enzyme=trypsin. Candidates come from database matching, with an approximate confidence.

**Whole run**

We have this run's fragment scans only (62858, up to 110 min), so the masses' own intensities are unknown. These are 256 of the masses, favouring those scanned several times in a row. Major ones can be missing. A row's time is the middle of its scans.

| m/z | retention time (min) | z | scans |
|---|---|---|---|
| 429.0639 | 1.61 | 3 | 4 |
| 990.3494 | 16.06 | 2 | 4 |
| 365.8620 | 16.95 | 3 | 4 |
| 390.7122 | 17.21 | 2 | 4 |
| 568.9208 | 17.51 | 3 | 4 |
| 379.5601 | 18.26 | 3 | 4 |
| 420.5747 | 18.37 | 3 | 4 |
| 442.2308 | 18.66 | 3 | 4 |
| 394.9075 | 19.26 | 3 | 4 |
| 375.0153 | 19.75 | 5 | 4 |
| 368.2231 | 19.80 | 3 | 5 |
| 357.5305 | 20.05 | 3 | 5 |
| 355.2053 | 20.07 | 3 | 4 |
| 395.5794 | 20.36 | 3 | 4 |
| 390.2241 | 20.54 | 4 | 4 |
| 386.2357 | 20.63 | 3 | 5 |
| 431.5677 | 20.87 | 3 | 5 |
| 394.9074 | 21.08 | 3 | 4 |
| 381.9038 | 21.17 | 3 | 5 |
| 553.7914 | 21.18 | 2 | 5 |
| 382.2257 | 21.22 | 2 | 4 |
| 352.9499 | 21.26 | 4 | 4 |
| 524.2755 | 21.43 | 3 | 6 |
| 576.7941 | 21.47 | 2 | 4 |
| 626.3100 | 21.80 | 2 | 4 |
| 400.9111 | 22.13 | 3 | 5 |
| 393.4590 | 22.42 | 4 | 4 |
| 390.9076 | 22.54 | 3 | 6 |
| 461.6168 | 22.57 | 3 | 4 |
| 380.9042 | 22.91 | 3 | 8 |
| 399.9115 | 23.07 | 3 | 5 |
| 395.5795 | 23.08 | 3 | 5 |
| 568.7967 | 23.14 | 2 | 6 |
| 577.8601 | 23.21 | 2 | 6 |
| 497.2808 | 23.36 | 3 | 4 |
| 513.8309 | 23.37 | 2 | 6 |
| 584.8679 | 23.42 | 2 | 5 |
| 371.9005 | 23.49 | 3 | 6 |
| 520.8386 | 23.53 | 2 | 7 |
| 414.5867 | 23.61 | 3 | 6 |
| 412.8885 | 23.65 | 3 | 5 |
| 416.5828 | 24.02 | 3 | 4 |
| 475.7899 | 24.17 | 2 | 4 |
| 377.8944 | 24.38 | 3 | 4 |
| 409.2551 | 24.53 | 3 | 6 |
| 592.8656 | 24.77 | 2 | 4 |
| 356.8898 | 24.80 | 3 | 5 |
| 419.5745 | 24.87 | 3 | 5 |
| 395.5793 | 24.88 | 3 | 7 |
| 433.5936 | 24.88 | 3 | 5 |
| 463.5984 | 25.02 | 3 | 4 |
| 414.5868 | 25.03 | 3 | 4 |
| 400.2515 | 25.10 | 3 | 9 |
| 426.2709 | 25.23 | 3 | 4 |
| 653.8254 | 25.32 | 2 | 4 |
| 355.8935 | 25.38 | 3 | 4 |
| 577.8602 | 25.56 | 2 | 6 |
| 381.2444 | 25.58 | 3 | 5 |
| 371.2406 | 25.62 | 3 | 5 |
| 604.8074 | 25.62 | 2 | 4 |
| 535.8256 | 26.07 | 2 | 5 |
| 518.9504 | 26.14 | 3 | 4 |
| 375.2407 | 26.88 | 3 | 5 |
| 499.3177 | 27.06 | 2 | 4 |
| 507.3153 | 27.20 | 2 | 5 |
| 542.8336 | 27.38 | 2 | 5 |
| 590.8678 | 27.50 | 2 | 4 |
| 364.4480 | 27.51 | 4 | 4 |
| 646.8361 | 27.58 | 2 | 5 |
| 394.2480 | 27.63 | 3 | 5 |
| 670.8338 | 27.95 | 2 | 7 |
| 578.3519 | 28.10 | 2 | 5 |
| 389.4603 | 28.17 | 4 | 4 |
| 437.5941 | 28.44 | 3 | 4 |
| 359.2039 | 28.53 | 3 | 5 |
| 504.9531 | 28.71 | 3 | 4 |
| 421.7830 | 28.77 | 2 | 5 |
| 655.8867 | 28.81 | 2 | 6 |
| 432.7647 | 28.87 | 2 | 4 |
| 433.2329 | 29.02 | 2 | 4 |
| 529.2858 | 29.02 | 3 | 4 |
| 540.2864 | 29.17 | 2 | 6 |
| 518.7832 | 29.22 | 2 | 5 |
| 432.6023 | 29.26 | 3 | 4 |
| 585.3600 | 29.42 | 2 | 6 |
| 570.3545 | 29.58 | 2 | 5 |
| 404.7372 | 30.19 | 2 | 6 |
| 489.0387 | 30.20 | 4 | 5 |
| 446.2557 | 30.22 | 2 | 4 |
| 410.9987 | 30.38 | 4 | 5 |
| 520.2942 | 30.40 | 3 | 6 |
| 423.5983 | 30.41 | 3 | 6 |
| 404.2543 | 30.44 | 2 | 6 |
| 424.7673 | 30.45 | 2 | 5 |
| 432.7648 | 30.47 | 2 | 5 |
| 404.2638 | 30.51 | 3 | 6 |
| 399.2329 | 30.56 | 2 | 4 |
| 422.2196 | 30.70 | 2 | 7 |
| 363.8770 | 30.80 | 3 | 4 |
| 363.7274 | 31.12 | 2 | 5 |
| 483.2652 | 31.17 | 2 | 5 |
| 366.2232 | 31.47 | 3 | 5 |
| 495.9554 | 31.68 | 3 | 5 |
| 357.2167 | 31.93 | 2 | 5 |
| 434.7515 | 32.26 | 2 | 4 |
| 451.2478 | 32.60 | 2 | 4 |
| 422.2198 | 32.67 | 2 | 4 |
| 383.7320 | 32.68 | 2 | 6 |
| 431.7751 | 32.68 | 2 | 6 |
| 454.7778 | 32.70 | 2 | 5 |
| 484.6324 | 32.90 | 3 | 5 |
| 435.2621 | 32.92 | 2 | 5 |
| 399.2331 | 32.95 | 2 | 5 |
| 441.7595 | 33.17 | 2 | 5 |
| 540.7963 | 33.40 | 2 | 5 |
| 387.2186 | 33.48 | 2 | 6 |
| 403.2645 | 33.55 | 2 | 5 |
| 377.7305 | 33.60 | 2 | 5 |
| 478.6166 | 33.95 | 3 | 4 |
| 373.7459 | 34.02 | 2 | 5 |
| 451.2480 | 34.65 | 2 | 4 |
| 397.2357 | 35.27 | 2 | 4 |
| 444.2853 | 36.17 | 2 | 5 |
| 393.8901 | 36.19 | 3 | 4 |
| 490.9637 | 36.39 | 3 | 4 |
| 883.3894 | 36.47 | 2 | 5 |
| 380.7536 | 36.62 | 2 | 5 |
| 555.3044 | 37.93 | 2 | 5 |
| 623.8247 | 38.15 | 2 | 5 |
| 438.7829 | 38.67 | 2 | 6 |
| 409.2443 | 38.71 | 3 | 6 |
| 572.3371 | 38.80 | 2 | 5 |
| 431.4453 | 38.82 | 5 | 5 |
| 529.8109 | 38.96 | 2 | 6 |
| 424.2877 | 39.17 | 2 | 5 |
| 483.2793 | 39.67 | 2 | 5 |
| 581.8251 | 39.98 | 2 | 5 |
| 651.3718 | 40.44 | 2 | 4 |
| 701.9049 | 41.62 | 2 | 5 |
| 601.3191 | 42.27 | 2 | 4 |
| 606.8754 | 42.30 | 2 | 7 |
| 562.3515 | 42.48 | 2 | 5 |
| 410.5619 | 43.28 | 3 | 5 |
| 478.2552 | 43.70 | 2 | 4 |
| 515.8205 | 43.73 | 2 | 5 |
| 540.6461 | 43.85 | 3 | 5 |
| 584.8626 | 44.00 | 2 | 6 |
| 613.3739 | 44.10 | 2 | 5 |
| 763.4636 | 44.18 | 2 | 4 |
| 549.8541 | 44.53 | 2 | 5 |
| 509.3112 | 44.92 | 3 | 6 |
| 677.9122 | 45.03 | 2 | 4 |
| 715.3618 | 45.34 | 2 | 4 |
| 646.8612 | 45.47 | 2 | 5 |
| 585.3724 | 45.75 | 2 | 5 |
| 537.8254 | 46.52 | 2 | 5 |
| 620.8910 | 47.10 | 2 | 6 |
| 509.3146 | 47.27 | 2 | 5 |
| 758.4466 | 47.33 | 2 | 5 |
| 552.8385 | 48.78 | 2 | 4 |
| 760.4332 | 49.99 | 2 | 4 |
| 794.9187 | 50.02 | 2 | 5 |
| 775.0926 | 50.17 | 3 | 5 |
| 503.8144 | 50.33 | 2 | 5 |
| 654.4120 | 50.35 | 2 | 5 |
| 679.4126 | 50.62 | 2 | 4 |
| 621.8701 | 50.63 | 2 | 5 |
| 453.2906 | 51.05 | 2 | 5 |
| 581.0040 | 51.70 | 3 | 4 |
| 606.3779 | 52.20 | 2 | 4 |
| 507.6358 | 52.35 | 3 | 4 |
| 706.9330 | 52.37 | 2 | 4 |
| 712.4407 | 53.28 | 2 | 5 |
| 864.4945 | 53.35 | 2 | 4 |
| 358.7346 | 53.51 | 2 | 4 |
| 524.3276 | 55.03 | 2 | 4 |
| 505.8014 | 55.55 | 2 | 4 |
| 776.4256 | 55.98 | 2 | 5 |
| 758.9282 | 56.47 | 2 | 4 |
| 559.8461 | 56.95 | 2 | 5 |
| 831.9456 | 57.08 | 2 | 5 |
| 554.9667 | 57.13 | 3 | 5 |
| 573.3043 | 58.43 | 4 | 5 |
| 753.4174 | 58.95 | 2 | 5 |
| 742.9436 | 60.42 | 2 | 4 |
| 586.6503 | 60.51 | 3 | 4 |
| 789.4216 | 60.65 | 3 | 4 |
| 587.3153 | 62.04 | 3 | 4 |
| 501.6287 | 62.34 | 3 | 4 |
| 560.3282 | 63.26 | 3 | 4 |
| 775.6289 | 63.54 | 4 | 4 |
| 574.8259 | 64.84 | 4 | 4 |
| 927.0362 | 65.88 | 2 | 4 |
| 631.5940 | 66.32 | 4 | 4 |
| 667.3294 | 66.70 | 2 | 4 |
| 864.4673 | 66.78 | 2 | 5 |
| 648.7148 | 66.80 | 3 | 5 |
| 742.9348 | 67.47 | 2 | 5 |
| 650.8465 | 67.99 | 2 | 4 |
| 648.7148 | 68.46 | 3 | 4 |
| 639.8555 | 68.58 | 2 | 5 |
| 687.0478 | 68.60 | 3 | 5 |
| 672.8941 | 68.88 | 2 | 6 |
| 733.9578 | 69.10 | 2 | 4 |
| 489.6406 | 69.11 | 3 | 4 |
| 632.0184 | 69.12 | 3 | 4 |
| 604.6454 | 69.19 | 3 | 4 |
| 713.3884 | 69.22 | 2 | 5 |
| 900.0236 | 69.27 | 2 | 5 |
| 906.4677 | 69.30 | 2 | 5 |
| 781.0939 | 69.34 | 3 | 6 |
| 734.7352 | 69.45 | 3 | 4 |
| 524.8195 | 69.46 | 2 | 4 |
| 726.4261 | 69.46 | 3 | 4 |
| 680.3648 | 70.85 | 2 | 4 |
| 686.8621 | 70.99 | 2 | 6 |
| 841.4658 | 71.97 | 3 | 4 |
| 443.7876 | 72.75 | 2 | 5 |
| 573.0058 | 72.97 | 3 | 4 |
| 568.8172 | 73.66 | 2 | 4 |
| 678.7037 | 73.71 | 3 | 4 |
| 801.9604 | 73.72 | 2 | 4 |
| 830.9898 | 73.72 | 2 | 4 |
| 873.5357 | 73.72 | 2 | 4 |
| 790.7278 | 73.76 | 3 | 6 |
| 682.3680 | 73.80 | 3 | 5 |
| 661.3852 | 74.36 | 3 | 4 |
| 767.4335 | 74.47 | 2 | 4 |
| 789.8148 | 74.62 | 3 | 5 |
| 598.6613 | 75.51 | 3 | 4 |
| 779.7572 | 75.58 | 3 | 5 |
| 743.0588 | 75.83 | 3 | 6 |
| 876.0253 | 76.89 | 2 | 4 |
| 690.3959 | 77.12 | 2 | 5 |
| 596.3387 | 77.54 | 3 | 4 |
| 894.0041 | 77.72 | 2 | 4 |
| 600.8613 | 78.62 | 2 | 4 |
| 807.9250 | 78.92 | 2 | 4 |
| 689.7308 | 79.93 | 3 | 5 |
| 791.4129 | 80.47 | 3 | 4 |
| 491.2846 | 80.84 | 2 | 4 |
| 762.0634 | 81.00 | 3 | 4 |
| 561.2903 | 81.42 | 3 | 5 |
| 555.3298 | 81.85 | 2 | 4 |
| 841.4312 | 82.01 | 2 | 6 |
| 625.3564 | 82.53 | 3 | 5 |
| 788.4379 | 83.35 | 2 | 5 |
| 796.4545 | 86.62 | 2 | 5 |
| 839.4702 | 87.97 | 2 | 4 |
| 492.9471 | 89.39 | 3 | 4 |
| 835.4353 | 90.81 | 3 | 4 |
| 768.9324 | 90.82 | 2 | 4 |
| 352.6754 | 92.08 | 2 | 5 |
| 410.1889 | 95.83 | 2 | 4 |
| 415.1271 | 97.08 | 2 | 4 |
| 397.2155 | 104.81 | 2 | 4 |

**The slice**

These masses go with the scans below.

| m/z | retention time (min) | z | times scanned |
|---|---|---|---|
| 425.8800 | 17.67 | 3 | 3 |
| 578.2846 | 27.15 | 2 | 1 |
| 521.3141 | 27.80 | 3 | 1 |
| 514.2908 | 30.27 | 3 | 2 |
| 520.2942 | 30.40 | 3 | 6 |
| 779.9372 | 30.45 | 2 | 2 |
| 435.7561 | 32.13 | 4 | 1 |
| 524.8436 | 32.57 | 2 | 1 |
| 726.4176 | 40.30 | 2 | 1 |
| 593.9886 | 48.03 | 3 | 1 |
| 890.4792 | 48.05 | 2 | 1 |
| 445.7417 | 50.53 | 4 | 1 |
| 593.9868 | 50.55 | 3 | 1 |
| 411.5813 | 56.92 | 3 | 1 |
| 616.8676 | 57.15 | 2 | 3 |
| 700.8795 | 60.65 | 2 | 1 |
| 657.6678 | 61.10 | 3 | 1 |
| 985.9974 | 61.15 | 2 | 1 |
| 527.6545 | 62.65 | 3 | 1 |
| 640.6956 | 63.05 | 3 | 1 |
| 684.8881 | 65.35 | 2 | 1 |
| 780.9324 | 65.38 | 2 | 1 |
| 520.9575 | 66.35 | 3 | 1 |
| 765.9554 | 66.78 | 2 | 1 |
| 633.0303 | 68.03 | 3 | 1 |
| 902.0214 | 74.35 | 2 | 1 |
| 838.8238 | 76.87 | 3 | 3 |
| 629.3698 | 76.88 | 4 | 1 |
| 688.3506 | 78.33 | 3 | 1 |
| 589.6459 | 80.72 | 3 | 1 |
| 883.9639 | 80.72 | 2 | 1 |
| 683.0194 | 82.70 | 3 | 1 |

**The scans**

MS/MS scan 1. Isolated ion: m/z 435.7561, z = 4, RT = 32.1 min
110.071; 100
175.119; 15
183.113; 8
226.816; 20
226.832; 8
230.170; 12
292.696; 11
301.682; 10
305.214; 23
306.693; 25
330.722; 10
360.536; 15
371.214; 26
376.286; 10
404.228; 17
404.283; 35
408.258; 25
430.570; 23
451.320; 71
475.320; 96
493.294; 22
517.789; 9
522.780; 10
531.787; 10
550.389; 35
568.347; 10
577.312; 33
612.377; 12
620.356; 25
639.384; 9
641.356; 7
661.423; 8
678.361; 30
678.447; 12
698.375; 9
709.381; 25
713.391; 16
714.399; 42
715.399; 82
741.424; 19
Top hit: [TMTpro]-VAHEPSHQVK[TMTpro] (confidence 99%)
Identified fragments: imm H 110.071, b(2) 475.320, y(1) 451.320, b(1) 404.283, y(2) 550.389, b(4)++ 371.214, b(3)++ 306.693, y(4)++ 408.258, b(9)+++ 430.570, intact tag 305.214, b(4) 741.424, y(3) 678.447, b(3) 612.377, b(7)-H2O++ 522.780, a(1) 376.286, b(7)++ 531.787, y(3)-NH3 661.423

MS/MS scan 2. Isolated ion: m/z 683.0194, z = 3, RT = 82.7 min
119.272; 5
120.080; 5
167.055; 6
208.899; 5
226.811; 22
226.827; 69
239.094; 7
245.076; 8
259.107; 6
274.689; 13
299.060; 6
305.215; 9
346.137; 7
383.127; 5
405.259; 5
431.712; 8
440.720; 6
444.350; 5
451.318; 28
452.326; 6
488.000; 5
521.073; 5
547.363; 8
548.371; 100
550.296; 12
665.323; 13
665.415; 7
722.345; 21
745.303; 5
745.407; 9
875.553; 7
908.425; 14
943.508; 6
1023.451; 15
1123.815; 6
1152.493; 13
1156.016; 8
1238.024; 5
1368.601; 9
Top hit: [TMTpro]-MNN[Deamidated]GWDEFSIPK[TMTpro] (confidence 98%)
Identified fragments: y(2) 548.371, y(1) 451.318, b(4) 722.345, b(6) 1023.451, b(5) 908.425, y(2)++ 274.689, b(3) 665.323, b(7) 1152.493, b(2) 550.296, intact tag 305.215, int(DE) 245.076, imm F 120.080

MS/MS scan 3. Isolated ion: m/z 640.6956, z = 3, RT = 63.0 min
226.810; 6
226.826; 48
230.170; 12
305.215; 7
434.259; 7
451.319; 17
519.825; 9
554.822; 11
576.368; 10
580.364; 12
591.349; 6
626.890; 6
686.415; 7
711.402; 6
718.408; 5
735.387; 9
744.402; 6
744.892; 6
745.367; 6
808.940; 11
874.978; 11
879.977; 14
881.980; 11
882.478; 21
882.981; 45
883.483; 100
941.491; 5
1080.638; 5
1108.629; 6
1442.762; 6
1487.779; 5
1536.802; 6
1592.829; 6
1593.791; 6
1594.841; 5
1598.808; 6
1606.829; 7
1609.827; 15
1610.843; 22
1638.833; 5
Top hit: [TMTpro]-ERLYIETMEK[TMTpro] (confidence 99%)
Identified fragments: y(1) 451.319, y(2) 580.364, b(6)++ 554.822, b(9)++ 735.387, intact tag 305.215, b(1) 434.259, b(3)-NH3 686.415, y(3) 711.402, b(6) 1108.629, y(5) 941.491, a(6) 1080.638

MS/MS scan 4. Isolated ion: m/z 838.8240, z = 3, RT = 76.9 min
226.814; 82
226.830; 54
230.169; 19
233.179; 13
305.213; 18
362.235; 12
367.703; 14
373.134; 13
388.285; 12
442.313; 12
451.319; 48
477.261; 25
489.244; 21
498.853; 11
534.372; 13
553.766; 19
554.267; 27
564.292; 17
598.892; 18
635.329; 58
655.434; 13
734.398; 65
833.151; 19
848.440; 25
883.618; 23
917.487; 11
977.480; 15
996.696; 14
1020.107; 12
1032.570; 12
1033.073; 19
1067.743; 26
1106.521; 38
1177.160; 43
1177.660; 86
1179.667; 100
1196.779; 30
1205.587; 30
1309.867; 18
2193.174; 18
Top hit: [TMTpro]-GDSAVNEEVIEALK[TMTpro]K[TMTpro] (confidence 99%)
Identified fragments: b(5) 734.398, b(4) 635.329, y(1) 451.319, b(8) 1106.521, y(5) 1196.779, b(9) 1205.587, y(4) 1067.743, b(2) 477.261, b(6) 848.440, y(2) 883.618, precursor-NH3+++ 833.151, b(14)++ 13C 1033.073, y(6) 1309.867, intact tag 305.213, y(5)++ 598.892, b(3) 564.292, b(7) 977.480, y(3) 996.696, y(6)++ 655.434, y(4)++ 534.372, int(NEE) 373.134, b(14)++ 1032.570, y(2)++ 442.313, b(1) 362.235, y(3)++ 498.853

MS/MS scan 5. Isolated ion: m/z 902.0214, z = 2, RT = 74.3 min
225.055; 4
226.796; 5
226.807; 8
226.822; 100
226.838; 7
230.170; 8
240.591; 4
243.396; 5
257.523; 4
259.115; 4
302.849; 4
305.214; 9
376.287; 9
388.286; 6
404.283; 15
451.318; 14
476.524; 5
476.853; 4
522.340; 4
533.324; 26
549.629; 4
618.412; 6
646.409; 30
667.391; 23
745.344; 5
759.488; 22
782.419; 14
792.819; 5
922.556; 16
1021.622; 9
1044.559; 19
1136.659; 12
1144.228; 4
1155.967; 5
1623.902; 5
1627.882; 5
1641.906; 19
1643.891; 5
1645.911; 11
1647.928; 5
Top hit: [TMTpro]-VEIIYVDSEK[TMTpro] (confidence 99%)
Identified fragments: b(3) 646.409, b(2) 533.324, y(3) 667.391, b(4) 759.488, y(6) 1044.559, b(5) 922.556, b(1) 404.283, y(4) 782.419, y(1) 451.318, b(7) 1136.659, a(1) 376.287, intact tag 305.214, b(6) 1021.622, a(3) 618.412

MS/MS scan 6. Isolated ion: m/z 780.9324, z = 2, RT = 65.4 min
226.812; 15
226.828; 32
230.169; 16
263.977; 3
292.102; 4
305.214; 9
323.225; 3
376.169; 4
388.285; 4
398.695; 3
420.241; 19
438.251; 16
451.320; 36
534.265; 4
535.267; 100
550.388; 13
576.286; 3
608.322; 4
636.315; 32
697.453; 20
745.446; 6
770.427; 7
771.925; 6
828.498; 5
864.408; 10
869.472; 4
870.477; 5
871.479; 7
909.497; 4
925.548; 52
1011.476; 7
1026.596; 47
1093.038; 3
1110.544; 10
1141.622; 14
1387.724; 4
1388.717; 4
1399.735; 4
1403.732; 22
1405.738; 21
Top hit: [TMTpro]-DN[Deamidated]TPMFVK[TMTpro] (confidence 99%)
Identified fragments: b(2) 535.267, y(5) 925.548, y(6) 1026.596, y(1) 451.320, b(3) 636.315, y(3) 697.453, b(1) 420.241, y(7) 1141.622, y(2) 550.388, b(7) 1110.544, b(5) 864.408, intact tag 305.214, b(6) 1011.476, precursor-H2O++ 771.925, y(4) 828.498, int(PMF) 376.169, a(3) 608.322

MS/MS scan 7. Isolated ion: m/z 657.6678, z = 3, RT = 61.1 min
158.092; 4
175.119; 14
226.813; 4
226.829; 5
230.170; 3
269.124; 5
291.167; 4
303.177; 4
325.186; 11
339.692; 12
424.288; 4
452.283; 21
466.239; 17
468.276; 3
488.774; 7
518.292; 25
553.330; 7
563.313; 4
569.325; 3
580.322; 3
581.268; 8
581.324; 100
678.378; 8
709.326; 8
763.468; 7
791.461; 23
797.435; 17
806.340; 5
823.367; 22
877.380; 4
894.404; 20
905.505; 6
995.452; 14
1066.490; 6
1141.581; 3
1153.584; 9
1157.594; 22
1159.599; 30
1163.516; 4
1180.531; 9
Top hit: [TMTpro]-FEPLNATANQDYQR (confidence 99%)
Identified fragments: b(2) 581.324, b(4) 791.461, y(6) 823.367, b(1) 452.283, y(7) 894.404, y(3) 466.239, y(8) 995.452, y(1) 175.119, int(PLN) 325.186, y(10) 1180.531, b(3) 678.378, y(4) 581.268, y(5) 709.326, a(4) 763.468, a(2) 553.330, y(9) 1066.490, b(5) 905.505, y(6)-NH3 806.340, b(2)-H2O 563.313, y(7)-NH3 877.380, y(10)-NH3 1163.516, y(1)-NH3 158.092, a(1) 424.288, y(2) 303.177

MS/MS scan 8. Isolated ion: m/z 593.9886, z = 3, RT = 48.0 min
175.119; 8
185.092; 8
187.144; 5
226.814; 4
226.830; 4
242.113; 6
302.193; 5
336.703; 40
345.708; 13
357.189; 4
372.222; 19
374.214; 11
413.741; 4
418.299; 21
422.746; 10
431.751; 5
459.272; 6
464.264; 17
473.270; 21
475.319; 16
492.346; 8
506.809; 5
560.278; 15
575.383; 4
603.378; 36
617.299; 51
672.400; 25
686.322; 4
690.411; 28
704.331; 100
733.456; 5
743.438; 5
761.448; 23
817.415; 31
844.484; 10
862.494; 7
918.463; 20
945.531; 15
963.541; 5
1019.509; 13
Top hit: [TMTpro]-LGQSATTLSGGEAQR (confidence 99%)
Identified fragments: y(7) 704.331, y(6) 617.299, b(3) 603.378, y(8) 817.415, b(4) 690.411, b(4)-H2O 672.400, b(5) 761.448, b(1) 418.299, y(9) 918.463, b(2) 475.319, b(7)-H2O 945.531, y(5) 560.278, y(10) 1019.509, y(3) 374.214, b(6)-H2O 844.484, y(1) 175.119, b(6) 862.494, b(5)-H2O 743.438, b(7) 963.541, a(5) 733.456, a(3) 575.383, y(7)-H2O 686.322, y(3)-NH3 357.189

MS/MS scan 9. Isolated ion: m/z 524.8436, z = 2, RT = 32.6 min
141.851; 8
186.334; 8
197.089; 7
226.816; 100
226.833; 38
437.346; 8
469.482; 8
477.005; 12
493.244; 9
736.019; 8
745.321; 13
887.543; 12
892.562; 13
Top hit: no confident match

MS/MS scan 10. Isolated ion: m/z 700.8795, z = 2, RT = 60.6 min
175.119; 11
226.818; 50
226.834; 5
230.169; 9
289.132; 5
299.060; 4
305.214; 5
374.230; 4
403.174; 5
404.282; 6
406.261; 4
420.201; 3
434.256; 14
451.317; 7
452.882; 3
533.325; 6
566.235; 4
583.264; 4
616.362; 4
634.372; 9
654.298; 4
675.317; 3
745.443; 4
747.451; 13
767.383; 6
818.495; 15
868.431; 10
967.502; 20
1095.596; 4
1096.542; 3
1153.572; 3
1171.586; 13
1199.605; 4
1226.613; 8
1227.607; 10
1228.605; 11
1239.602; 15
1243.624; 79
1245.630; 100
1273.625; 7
Top hit: [TMTpro]-EVTLAYGGMR (confidence 99%)
Identified fragments: y(9) 967.502, b(5) 818.495, b(1) 434.256, b(4) 747.451, y(1) 175.119, y(8) 868.431, b(3) 634.372, y(7) 767.383, b(2) 533.325, y(4)-NH3 403.174, y(2)-NH3 289.132, intact tag 305.214, y(6) 654.298, b(3)-H2O 616.362, y(5) 583.264, b(8) 1095.596, y(5)-NH3 566.235, a(1) 406.261, y(4) 420.201

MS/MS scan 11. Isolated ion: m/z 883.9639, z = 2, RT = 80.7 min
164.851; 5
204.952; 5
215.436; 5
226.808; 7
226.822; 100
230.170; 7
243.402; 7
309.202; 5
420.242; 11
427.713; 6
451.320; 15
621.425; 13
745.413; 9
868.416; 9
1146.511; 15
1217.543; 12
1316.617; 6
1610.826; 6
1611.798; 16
Top hit: [TMTpro]-DWFDYDAVK[TMTpro] (confidence 99%)
Identified fragments: y(1) 451.320, b(6) 1146.511, y(3) 621.425, b(7) 1217.543, b(1) 420.242, b(4) 868.416, b(8) 1316.617

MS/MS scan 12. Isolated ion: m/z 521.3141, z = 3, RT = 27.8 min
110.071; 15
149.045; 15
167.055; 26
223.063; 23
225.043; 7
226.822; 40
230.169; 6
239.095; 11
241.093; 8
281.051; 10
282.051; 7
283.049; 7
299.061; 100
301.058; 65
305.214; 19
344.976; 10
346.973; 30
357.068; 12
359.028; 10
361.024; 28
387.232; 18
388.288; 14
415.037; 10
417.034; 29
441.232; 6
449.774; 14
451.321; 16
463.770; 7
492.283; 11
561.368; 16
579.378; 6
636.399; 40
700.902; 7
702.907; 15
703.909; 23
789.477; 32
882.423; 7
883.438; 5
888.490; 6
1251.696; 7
Top hit: K[TMTpro]QLDHGQK[TMTpro] (confidence 90%); alternatively [TMTpro]-KQLDHGQK[TMTpro] (confidence 5%)
Identified fragments (first sequence): y(3) 636.399, b(4) 789.477, intact tag 305.214, y(4)++ 387.232, y(1) 451.321, b(2) 561.368, imm H 110.071, b(6)++ 492.283, b(5)++ 463.770, y(5) 888.490, y(2) 579.378

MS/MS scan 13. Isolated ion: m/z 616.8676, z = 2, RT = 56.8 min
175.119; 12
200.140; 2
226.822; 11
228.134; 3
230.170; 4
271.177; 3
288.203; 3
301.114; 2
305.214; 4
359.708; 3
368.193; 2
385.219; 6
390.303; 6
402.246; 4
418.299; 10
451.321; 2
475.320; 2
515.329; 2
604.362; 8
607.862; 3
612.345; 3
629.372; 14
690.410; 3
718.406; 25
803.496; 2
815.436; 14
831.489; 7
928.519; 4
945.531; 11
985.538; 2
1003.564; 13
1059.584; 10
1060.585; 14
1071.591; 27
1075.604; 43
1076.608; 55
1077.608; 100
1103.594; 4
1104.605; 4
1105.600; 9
Top hit: [TMTpro]-IGENINIR (confidence 99%)
Identified fragments: b(4) 718.406, y(7) 815.436, y(5) 629.372, y(1) 175.119, b(6) 945.531, b(1) 418.299, b(3) 604.362, b(5) 831.489, y(3)-NH3 385.219, a(1) 390.303, intact tag 305.214, y(3) 402.246, y(5)-NH3 612.345, y(2) 288.203, y(2)-NH3 271.177, a(4) 690.410, precursor-H2O++ 607.862, int(GEN) 301.114, y(4) 515.329, b(2) 475.320, a(5) 803.496

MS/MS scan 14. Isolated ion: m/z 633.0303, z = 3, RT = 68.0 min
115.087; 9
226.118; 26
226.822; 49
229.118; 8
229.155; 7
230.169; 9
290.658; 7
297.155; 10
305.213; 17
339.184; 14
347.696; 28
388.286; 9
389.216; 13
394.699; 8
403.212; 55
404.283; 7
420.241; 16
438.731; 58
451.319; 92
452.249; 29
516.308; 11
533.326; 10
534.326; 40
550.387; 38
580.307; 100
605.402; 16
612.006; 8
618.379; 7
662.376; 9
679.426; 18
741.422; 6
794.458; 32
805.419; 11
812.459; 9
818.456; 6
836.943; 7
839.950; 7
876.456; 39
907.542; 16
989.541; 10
Top hit: no reliable match
Some peaks fit a peptide that may have been co-isolated: [TMTpro]-M[Oxidation]QPQAIIDEVK[TMTpro] [z=3] - y(1) 451.319, y(2) 550.387, b(2) 580.307, y(3) 679.426, y(4) 794.458, b(4) 805.419, b(5) 876.456, y(5) 907.542, b(6) 989.541

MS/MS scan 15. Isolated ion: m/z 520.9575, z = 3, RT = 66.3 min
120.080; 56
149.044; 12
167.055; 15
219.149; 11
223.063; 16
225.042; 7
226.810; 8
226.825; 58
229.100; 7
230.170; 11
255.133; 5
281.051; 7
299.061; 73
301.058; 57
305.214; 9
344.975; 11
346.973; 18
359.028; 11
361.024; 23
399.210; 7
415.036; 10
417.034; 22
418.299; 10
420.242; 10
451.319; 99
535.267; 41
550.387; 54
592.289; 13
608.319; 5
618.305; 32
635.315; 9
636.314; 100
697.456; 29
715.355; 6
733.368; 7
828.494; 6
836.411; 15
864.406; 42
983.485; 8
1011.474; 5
The same neutral mass as scan 6, at another charge. Recurring here: scan 6's b(2), b(3), b(5), b(6), y(1), y(2), y(3) and y(4).
Top hit: [TMTpro]-DN[Deamidated]TPMFVK[TMTpro] (confidence 99%)
Identified fragments: b(3) 636.314, y(1) 451.319, imm F 120.080, y(2) 550.387, b(5) 864.406, b(2) 535.267, b(3)-H2O 618.305, y(3) 697.456, a(5) 836.411, b(1) 420.242, intact tag 305.214, a(6) 983.485, b(4) 733.368, int(PM) 229.100, y(4) 828.494, b(4)-H2O 715.355, a(3) 608.319, b(6) 1011.474

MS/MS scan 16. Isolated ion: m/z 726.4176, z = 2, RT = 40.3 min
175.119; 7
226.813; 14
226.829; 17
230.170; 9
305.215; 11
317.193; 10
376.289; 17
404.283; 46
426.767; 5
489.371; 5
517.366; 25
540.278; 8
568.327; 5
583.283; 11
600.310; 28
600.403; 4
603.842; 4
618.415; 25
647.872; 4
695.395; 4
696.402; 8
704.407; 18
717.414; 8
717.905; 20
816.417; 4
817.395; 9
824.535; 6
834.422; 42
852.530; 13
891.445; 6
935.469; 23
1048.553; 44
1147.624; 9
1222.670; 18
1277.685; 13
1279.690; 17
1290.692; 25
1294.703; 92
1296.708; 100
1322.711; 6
Top hit: [TMTpro]-VITPHPGEAAR (confidence 99%)
Identified fragments: b(1) 404.283, y(10) 1048.553, y(8) 834.422, y(6) 600.310, b(3) 618.415, b(2) 517.366, y(9) 935.469, precursor-NH3++ 717.905, a(1) 376.289, b(5) 852.530, intact tag 305.215, y(6)-NH3 583.283, y(3) 317.193, y(8)-NH3 817.395, precursor-H2O++ 717.414, y(1) 175.119, a(5) 824.535, b(5)++ 426.767, a(2) 489.371, b(8)++ 568.327, b(3)-H2O 600.403, y(8)-H2O 816.417, b(9)++ 603.842

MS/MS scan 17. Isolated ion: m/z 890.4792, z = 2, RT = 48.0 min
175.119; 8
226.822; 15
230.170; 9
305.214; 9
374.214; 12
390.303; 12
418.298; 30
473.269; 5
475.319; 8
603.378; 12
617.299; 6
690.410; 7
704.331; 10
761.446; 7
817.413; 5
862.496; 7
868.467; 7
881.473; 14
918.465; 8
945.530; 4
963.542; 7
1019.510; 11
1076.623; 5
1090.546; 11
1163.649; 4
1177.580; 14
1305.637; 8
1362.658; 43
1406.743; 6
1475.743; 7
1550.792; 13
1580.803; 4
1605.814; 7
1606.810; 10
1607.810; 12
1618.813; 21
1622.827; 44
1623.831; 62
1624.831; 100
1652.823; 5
The same neutral mass as scan 8, in a different charge state and at about the same time. Recurring here: that scan's b(7), y(1), y(3), y(6), y(7), y(8), y(9) and y(10).
Top hit: [TMTpro]-LGQSATTLSGGEAQR (confidence 99%)
Identified fragments: y(14) 1362.658, b(1) 418.298, y(12) 1177.580, precursor-H2O++ 881.473, a(1) 390.303, b(3) 603.378, y(3) 374.214, y(10) 1019.510, y(11) 1090.546, y(7) 704.331, intact tag 305.214, y(1) 175.119, b(2) 475.319, y(13) 1305.637, y(9) 918.465, b(4) 690.410, b(5) 761.446, b(6) 862.496, b(7) 963.542, b(12) 1406.743, y(6) 617.299, y(8) 817.413, b(8) 1076.623, b(7)-H2O 945.530, b(9) 1163.649

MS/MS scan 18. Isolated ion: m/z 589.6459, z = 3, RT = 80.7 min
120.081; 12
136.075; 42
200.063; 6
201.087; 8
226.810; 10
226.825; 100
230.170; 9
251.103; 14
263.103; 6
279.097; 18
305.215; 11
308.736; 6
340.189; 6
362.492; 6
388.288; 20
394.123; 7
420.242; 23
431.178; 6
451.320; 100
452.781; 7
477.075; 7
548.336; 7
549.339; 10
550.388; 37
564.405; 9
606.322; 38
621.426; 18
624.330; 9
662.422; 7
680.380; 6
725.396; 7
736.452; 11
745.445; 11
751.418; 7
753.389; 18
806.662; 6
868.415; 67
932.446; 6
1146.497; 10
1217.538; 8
The same neutral mass as scan 11, at another charge and at about the same time. Recurring here: scan 11's b(1), b(4), b(6), b(7), y(1) and y(3).
Top hit: [TMTpro]-DWFDYDAVK[TMTpro] (confidence 99%)
Identified fragments: y(1) 451.320, b(4) 868.415, imm Y 136.075, b(2) 606.322, y(2) 550.388, b(1) 420.242, int(DY) 279.097, y(3) 621.426, b(3) 753.389, int(DY-CO) 251.103, imm F 120.081, y(4) 736.452, intact tag 305.215, b(6) 1146.497, b(7) 1217.538, a(3) 725.396, int(DYD) 394.123, int(FD) 263.103

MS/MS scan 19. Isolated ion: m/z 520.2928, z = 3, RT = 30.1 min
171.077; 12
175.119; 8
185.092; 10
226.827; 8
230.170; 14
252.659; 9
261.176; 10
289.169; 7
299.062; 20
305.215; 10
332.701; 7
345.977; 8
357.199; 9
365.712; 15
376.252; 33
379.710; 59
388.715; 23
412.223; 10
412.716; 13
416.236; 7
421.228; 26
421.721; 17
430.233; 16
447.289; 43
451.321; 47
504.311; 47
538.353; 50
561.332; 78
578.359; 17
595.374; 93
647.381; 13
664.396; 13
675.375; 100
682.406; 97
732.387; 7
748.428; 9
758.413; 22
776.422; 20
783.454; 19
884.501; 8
Top hit: [TMTpro]-AAGGNTTSGSK[TMTpro] (confidence 99%)
Identified fragments: b(5) 675.375, y(4) 682.406, y(3) 595.374, b(4) 561.332, y(2) 538.353, b(3) 504.311, y(1) 451.321, b(2) 447.289, b(1) 376.252, b(6)-H2O 758.413, b(6) 776.422, y(5) 783.454, a(5) 647.381, y(4)-H2O 664.396, intact tag 305.215, a(6) 748.428, y(6) 884.501, y(4)-H2O++ 332.701

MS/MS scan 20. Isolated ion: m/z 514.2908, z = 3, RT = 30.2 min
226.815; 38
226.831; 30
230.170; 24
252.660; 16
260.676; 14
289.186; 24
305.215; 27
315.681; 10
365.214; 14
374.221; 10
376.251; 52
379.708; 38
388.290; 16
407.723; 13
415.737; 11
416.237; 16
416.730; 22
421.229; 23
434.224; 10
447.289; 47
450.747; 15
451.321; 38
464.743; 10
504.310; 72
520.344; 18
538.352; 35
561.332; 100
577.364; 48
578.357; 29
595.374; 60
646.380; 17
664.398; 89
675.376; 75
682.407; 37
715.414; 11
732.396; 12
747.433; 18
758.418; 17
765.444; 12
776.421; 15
Top hit: unassigned

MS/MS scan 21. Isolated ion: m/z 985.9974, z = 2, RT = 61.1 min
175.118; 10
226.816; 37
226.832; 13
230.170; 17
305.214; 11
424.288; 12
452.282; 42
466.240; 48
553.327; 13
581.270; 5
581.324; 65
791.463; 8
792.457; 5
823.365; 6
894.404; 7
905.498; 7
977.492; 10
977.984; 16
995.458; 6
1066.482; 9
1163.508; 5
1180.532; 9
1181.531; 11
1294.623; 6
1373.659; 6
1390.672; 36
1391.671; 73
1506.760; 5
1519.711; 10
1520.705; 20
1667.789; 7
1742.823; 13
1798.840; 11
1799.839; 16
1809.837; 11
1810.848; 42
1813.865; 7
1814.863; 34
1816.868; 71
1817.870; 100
Same neutral mass as scan 7, at another charge and at about the same time. The peaks in common include that scan's y(1), y(3), y(4), y(6), y(7), y(8), y(9) and y(10).
Top hit: [TMTpro]-FEPLNATANQDYQR (confidence 99%)
Identified fragments: b(2) 581.324, y(3) 466.240, b(1) 452.282, y(12) 1390.672, a(2) 553.327, a(1) 424.288, y(10) 13C 1181.531, intact tag 305.214, y(1) 175.118, precursor-NH3++ 977.492, y(13) 1519.711, y(10) 1180.532, y(9) 1066.482, b(4) 791.463, y(7) 894.404, b(5) 905.498, y(8) 995.458, y(6) 823.365, y(12)-NH3 1373.659, y(4) 581.270, y(10)-NH3 1163.508

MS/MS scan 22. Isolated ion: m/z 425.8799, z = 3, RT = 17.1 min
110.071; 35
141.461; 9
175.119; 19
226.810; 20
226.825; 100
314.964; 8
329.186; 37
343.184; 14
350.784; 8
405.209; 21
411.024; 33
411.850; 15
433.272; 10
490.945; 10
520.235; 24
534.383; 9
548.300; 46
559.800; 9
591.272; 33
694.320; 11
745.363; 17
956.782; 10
Top hit: [TMTpro]-QDHADTER (confidence 99%)
Identified fragments: b(2) 548.300, imm H 110.071, y(5) 591.272, y(4) 520.235, y(3) 405.209, y(1) 175.119, b(3)++ 343.184, b(1) 433.272

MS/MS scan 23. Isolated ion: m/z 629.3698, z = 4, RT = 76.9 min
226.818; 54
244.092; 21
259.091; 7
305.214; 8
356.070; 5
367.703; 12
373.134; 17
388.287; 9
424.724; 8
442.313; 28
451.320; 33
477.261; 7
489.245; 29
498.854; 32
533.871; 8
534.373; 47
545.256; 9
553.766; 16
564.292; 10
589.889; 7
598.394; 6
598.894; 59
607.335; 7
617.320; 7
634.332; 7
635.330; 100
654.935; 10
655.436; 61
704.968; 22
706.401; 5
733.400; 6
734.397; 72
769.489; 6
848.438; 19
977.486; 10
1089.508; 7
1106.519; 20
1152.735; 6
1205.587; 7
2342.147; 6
Same neutral mass as scan 4, in a different charge state and at about the same time. Recurring here: that scan's b(8), b(9), y(1), y(2)++, y(3)++, y(4)++, y(5)++ and y(6)++.
Top hit: [TMTpro]-GDSAVNEEVIEALK[TMTpro]K[TMTpro] (confidence 99%)
Identified fragments: b(4) 635.330, b(5) 734.397, y(6)++ 655.436, y(5)++ 598.894, y(4)++ 534.373, y(1) 451.320, y(3)++ 498.854, y(2)++ 442.313, y(7)++ 704.968, int(NE) 244.092, b(8) 1106.519, b(6) 848.438, int(NEE) 373.134, b(3) 564.292, b(7) 977.486, intact tag 305.214, y(5)-H2O++ 589.889, b(2) 477.261, int(EE) 259.091, a(4) 607.335, b(4)-H2O 617.320, b(9) 1205.587, y(8)++ 769.489, a(5) 706.401

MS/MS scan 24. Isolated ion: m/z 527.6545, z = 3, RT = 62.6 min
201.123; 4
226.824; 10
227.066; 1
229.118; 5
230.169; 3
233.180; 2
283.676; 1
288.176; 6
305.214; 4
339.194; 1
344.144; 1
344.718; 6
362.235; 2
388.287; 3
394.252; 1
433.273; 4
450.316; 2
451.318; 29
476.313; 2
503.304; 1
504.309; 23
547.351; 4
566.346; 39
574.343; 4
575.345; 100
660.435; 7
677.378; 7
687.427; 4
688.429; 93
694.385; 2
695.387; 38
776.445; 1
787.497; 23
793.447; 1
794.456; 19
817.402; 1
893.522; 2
Top hit: [TMTpro]-GAAALVVEDK[TMTpro] (confidence 99%)
Identified fragments: b(4) 575.345, b(5) 688.429, y(2) 566.346, y(3) 695.387, y(1) 451.318, b(3) 504.309, b(6) 787.497, y(4) 794.456, y(3)-H2O 677.378, a(5) 660.435, int(VE) 229.118, int(VE-CO) 201.123, b(2) 433.273, intact tag 305.214, a(4) 547.351, b(1) 362.235, y(5) 893.522, a(3) 476.313, int(VED) 344.144, y(2)++ 283.676, y(3)-H2O++ 339.194, y(4)-H2O 776.445

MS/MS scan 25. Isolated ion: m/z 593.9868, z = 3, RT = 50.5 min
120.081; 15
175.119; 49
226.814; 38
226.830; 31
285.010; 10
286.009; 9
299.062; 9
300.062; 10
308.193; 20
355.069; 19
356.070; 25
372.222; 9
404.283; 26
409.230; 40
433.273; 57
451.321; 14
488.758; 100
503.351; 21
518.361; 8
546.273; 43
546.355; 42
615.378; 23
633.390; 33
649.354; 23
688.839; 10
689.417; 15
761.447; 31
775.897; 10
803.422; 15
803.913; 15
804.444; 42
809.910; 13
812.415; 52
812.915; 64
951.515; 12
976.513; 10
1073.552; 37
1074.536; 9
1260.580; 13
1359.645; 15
Top hit: [TMTpro]-VVADDFYTRPHR (confidence 99%)
Identified fragments: y(7)++ 488.758, y(6)-NH3 812.415, y(1) 175.119, y(8)++ 546.273, b(5) 804.444, y(3) 409.230, b(1) 404.283, y(5)-NH3 649.354, b(2) 503.351, imm F 120.081, b(11)++ 803.422, y(11)-NH3 1359.645, b(4) 689.417, y(10)-NH3 1260.580, b(6) 951.515, y(11)++ 688.839, y(7) 976.513

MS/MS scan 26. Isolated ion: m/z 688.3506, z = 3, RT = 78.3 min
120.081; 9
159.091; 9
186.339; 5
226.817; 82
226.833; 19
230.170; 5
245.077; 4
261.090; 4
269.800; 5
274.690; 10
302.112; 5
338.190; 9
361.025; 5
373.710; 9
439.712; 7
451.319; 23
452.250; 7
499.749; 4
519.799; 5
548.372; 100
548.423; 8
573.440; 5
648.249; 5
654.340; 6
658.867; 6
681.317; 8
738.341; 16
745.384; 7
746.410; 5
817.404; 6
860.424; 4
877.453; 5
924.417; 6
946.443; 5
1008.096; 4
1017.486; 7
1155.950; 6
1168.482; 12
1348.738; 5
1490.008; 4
Relative to scan 2, this peptide measures about 15.99 Da heavier. The peaks in common include scan 2's y(1), y(2) and y(2)++. Shifted by that mass: scan 2's b(3) to 681.317, b(4) to 738.341, b(5) to 924.417, b(7) to 1168.482.
Top hit: [TMTpro]-M[Oxidation]NN[Deamidated]GWDEFSIPK[TMTpro] (confidence 85%); alternatively [TMTpro]-M[Oxidation]N[Deamidated]NGWDEFSIPK[TMTpro] (confidence 15%)
Identified fragments (first sequence): y(2) 548.372, y(1) 451.319, b(4) 738.341, b(7) 1168.482, y(2)++ 274.690, imm F 120.081, imm W 159.091, b(3) 681.317, b(1) 452.250, b(5) 924.417, int(WD) 302.112, b(5)-CH4SO 860.424, int(DE) 245.077

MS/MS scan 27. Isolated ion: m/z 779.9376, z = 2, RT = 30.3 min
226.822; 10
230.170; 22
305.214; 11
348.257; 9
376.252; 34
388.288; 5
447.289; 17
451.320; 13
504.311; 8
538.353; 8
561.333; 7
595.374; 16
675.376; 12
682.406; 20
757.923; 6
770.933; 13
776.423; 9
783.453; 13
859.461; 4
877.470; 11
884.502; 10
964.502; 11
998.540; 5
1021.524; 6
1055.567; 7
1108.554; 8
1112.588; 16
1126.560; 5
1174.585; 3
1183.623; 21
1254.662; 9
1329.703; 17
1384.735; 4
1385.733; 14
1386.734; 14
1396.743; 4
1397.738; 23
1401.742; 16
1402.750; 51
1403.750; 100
Same neutral mass as scan 19, at another charge and at about the same time. Shared peaks include that scan's b(5), b(6), y(1), y(2), y(3), y(4), y(5) and y(6).
Top hit: [TMTpro]-AAGGNTTSGSK[TMTpro] (confidence 99%)
Identified fragments: b(1) 376.252, y(10) 1183.623, y(4) 682.406, b(2) 447.289, y(9) 1112.588, y(3) 595.374, y(1) 451.320, precursor-H2O++ 770.933, y(5) 783.453, b(5) 675.376, b(7) 877.470, intact tag 305.214, b(8) 964.502, y(6) 884.502, a(1) 348.257, b(6) 776.423, b(3) 504.311, b(10) 1108.554, y(2) 538.353, y(8) 1055.567, b(4) 561.333, b(9) 1021.524, y(7) 998.540, b(7)-H2O 859.461

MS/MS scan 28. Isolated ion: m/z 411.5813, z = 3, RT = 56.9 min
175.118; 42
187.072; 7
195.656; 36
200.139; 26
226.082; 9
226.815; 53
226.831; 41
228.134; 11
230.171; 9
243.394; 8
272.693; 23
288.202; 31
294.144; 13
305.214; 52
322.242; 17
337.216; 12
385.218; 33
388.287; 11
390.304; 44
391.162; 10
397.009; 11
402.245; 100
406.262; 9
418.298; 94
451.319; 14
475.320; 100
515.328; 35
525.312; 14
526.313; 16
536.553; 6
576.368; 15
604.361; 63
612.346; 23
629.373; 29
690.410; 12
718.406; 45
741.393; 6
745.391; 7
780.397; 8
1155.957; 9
The same neutral mass as scan 13, at another charge and at about the same time. Recurring here: scan 13's b(2), b(3), b(4), y(1), y(2), y(3), y(4) and y(5).
Top hit: [TMTpro]-IGENINIR (confidence 99%)
Identified fragments: b(2) 475.320, y(3) 402.245, b(1) 418.298, b(3) 604.361, intact tag 305.214, b(4) 718.406, a(1) 390.304, y(1) 175.118, y(4) 515.328, y(3)-NH3 385.218, y(2) 288.202, y(5) 629.373, int(NI-CO) 200.139, y(5)-NH3 612.346, a(3) 576.368, a(4) 690.410, int(NI) 228.134, int(GE) 187.072, y(6)-NH3 741.393

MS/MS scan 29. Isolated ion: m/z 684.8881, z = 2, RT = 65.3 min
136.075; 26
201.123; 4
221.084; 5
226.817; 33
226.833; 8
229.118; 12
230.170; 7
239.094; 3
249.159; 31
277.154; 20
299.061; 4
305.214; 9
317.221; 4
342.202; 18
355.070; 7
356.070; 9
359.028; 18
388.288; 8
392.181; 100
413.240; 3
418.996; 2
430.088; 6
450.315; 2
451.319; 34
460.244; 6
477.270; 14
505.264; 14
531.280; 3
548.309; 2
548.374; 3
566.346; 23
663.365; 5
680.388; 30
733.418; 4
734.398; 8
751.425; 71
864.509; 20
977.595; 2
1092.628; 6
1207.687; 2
Top hit: YLDLIANDK[TMTpro] (confidence 99%)
Identified fragments: b(3) 392.181, y(4) 751.425, y(1) 451.319, a(2) 249.159, y(3) 680.388, imm Y 136.075, y(2) 566.346, y(5) 864.509, b(2) 277.154, int(LDL) 342.202, a(4) 477.270, b(4) 505.264, int(LD) 229.118, intact tag 305.214, y(4)-NH3 734.398, y(7) 1092.628, y(3)-NH3 663.365, int(LD-CO) 201.123, y(4)-H2O 733.418, int(DLIA) 413.240, y(6) 977.595

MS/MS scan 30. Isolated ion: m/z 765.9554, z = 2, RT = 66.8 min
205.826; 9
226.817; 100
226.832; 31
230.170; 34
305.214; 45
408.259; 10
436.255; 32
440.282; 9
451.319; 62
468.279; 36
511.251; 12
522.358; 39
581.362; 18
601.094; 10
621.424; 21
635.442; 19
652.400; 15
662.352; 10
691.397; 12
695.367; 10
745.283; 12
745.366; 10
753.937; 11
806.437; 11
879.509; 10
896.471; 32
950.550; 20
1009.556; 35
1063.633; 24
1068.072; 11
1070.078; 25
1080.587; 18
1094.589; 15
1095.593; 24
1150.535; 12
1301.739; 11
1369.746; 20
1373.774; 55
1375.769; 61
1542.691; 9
Top hit: [TMTpro]-YLADEIAK[TMTpro] (confidence 99%)
Identified fragments: y(1) 451.319, intact tag 305.214, y(2) 522.358, b(1) 468.279, b(6) 1009.556, b(5) 896.471, y(7) 1063.633, y(6) 950.550, y(3) 635.442, b(7) 1080.587, b(2) 581.362, b(3) 652.400, y(5) 879.509, a(1) 440.282

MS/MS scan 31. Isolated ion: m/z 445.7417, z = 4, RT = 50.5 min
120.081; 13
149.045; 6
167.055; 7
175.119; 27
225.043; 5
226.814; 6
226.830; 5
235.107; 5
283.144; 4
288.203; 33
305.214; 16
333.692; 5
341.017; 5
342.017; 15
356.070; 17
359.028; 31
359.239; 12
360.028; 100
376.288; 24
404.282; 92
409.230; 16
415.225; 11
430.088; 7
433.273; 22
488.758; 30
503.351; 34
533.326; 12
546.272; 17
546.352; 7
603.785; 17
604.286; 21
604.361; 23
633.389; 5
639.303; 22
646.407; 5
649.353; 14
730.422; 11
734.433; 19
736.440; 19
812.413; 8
The same neutral mass as scan 25, in a different charge state and at about the same time. The peaks in common include scan 25's b(1), b(2), y(1), y(3), y(7)++ and y(8)++.
Top hit: [TMTpro]-VVADDFYTRPHR (confidence 99%)
Identified fragments: b(1) 404.282, b(2) 503.351, y(7)++ 488.758, y(1) 175.119, a(1) 376.288, y(10)++ 639.303, y(9)++ 13C 604.286, y(8)++ 546.272, y(9)++ 603.785, intact tag 305.214, y(3) 409.230, y(5)-NH3 649.353, imm F 120.081, y(6)++ 415.225, y(6)-NH3 812.413, y(5)++ 333.692

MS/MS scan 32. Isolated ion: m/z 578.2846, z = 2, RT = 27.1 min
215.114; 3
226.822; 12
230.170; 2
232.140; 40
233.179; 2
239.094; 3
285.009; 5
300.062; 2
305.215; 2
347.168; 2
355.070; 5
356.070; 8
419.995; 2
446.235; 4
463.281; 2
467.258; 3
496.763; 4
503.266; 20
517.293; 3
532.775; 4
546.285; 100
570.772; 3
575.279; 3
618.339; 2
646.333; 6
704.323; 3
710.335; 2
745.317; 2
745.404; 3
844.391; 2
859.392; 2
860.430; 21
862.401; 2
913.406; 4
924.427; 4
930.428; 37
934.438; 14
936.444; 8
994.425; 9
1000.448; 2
Top hit: [TMTpro]-M[Oxidation]EEVDGR (confidence 99%)
Identified fragments: precursor-CH4SO++ 546.285, y(2) 232.140, b(5)-CH4SO 860.430, b(3)-CH4SO 646.333, b(5) 924.427, y(4) 446.235, b(2)-CH4SO 517.293, y(5) 575.279, b(4)-CH4SO 745.404, y(2)-NH3 215.114, y(6) 704.323, b(3) 710.335, intact tag 305.215, y(3) 347.168

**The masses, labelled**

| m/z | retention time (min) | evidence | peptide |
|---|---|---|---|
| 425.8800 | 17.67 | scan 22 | [TMTpro]-QDHADTER |
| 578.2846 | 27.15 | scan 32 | [TMTpro]-M[Oxidation]EEVDGR |
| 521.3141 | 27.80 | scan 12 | K[TMTpro]QLDHGQK[TMTpro] (site uncertain) |
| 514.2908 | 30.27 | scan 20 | unassigned |
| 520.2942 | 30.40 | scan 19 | [TMTpro]-AAGGNTTSGSK[TMTpro] |
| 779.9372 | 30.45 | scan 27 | [TMTpro]-AAGGNTTSGSK[TMTpro] |
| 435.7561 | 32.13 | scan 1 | [TMTpro]-VAHEPSHQVK[TMTpro] |
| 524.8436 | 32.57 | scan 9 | unassigned |
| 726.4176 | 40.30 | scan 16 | [TMTpro]-VITPHPGEAAR |
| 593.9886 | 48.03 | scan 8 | [TMTpro]-LGQSATTLSGGEAQR |
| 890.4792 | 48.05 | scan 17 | [TMTpro]-LGQSATTLSGGEAQR |
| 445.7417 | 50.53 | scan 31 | [TMTpro]-VVADDFYTRPHR |
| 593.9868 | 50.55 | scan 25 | [TMTpro]-VVADDFYTRPHR |
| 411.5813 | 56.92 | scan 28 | [TMTpro]-IGENINIR |
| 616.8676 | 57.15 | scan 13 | [TMTpro]-IGENINIR |
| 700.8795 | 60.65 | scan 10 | [TMTpro]-EVTLAYGGMR |
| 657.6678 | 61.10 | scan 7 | [TMTpro]-FEPLNATANQDYQR |
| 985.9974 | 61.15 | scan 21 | [TMTpro]-FEPLNATANQDYQR |
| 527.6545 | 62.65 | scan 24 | [TMTpro]-GAAALVVEDK[TMTpro] |
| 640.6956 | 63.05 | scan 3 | [TMTpro]-ERLYIETMEK[TMTpro] |
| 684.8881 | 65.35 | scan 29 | YLDLIANDK[TMTpro] |
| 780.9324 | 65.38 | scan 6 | [TMTpro]-DN[Deamidated]TPMFVK[TMTpro] |
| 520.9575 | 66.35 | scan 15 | [TMTpro]-DN[Deamidated]TPMFVK[TMTpro] |
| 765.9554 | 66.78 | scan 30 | [TMTpro]-YLADEIAK[TMTpro] |
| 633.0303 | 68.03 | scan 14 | unassigned |
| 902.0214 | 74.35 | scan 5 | [TMTpro]-VEIIYVDSEK[TMTpro] |
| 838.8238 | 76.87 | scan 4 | [TMTpro]-GDSAVNEEVIEALK[TMTpro]K[TMTpro] |
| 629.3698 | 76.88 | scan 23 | [TMTpro]-GDSAVNEEVIEALK[TMTpro]K[TMTpro] |
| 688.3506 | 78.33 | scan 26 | [TMTpro]-M[Oxidation]NN[Deamidated]GWDEFSIPK[TMTpro] (site uncertain) |
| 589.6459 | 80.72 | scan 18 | [TMTpro]-DWFDYDAVK[TMTpro] |
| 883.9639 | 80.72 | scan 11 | [TMTpro]-DWFDYDAVK[TMTpro] |
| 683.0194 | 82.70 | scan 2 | [TMTpro]-MNN[Deamidated]GWDEFSIPK[TMTpro] |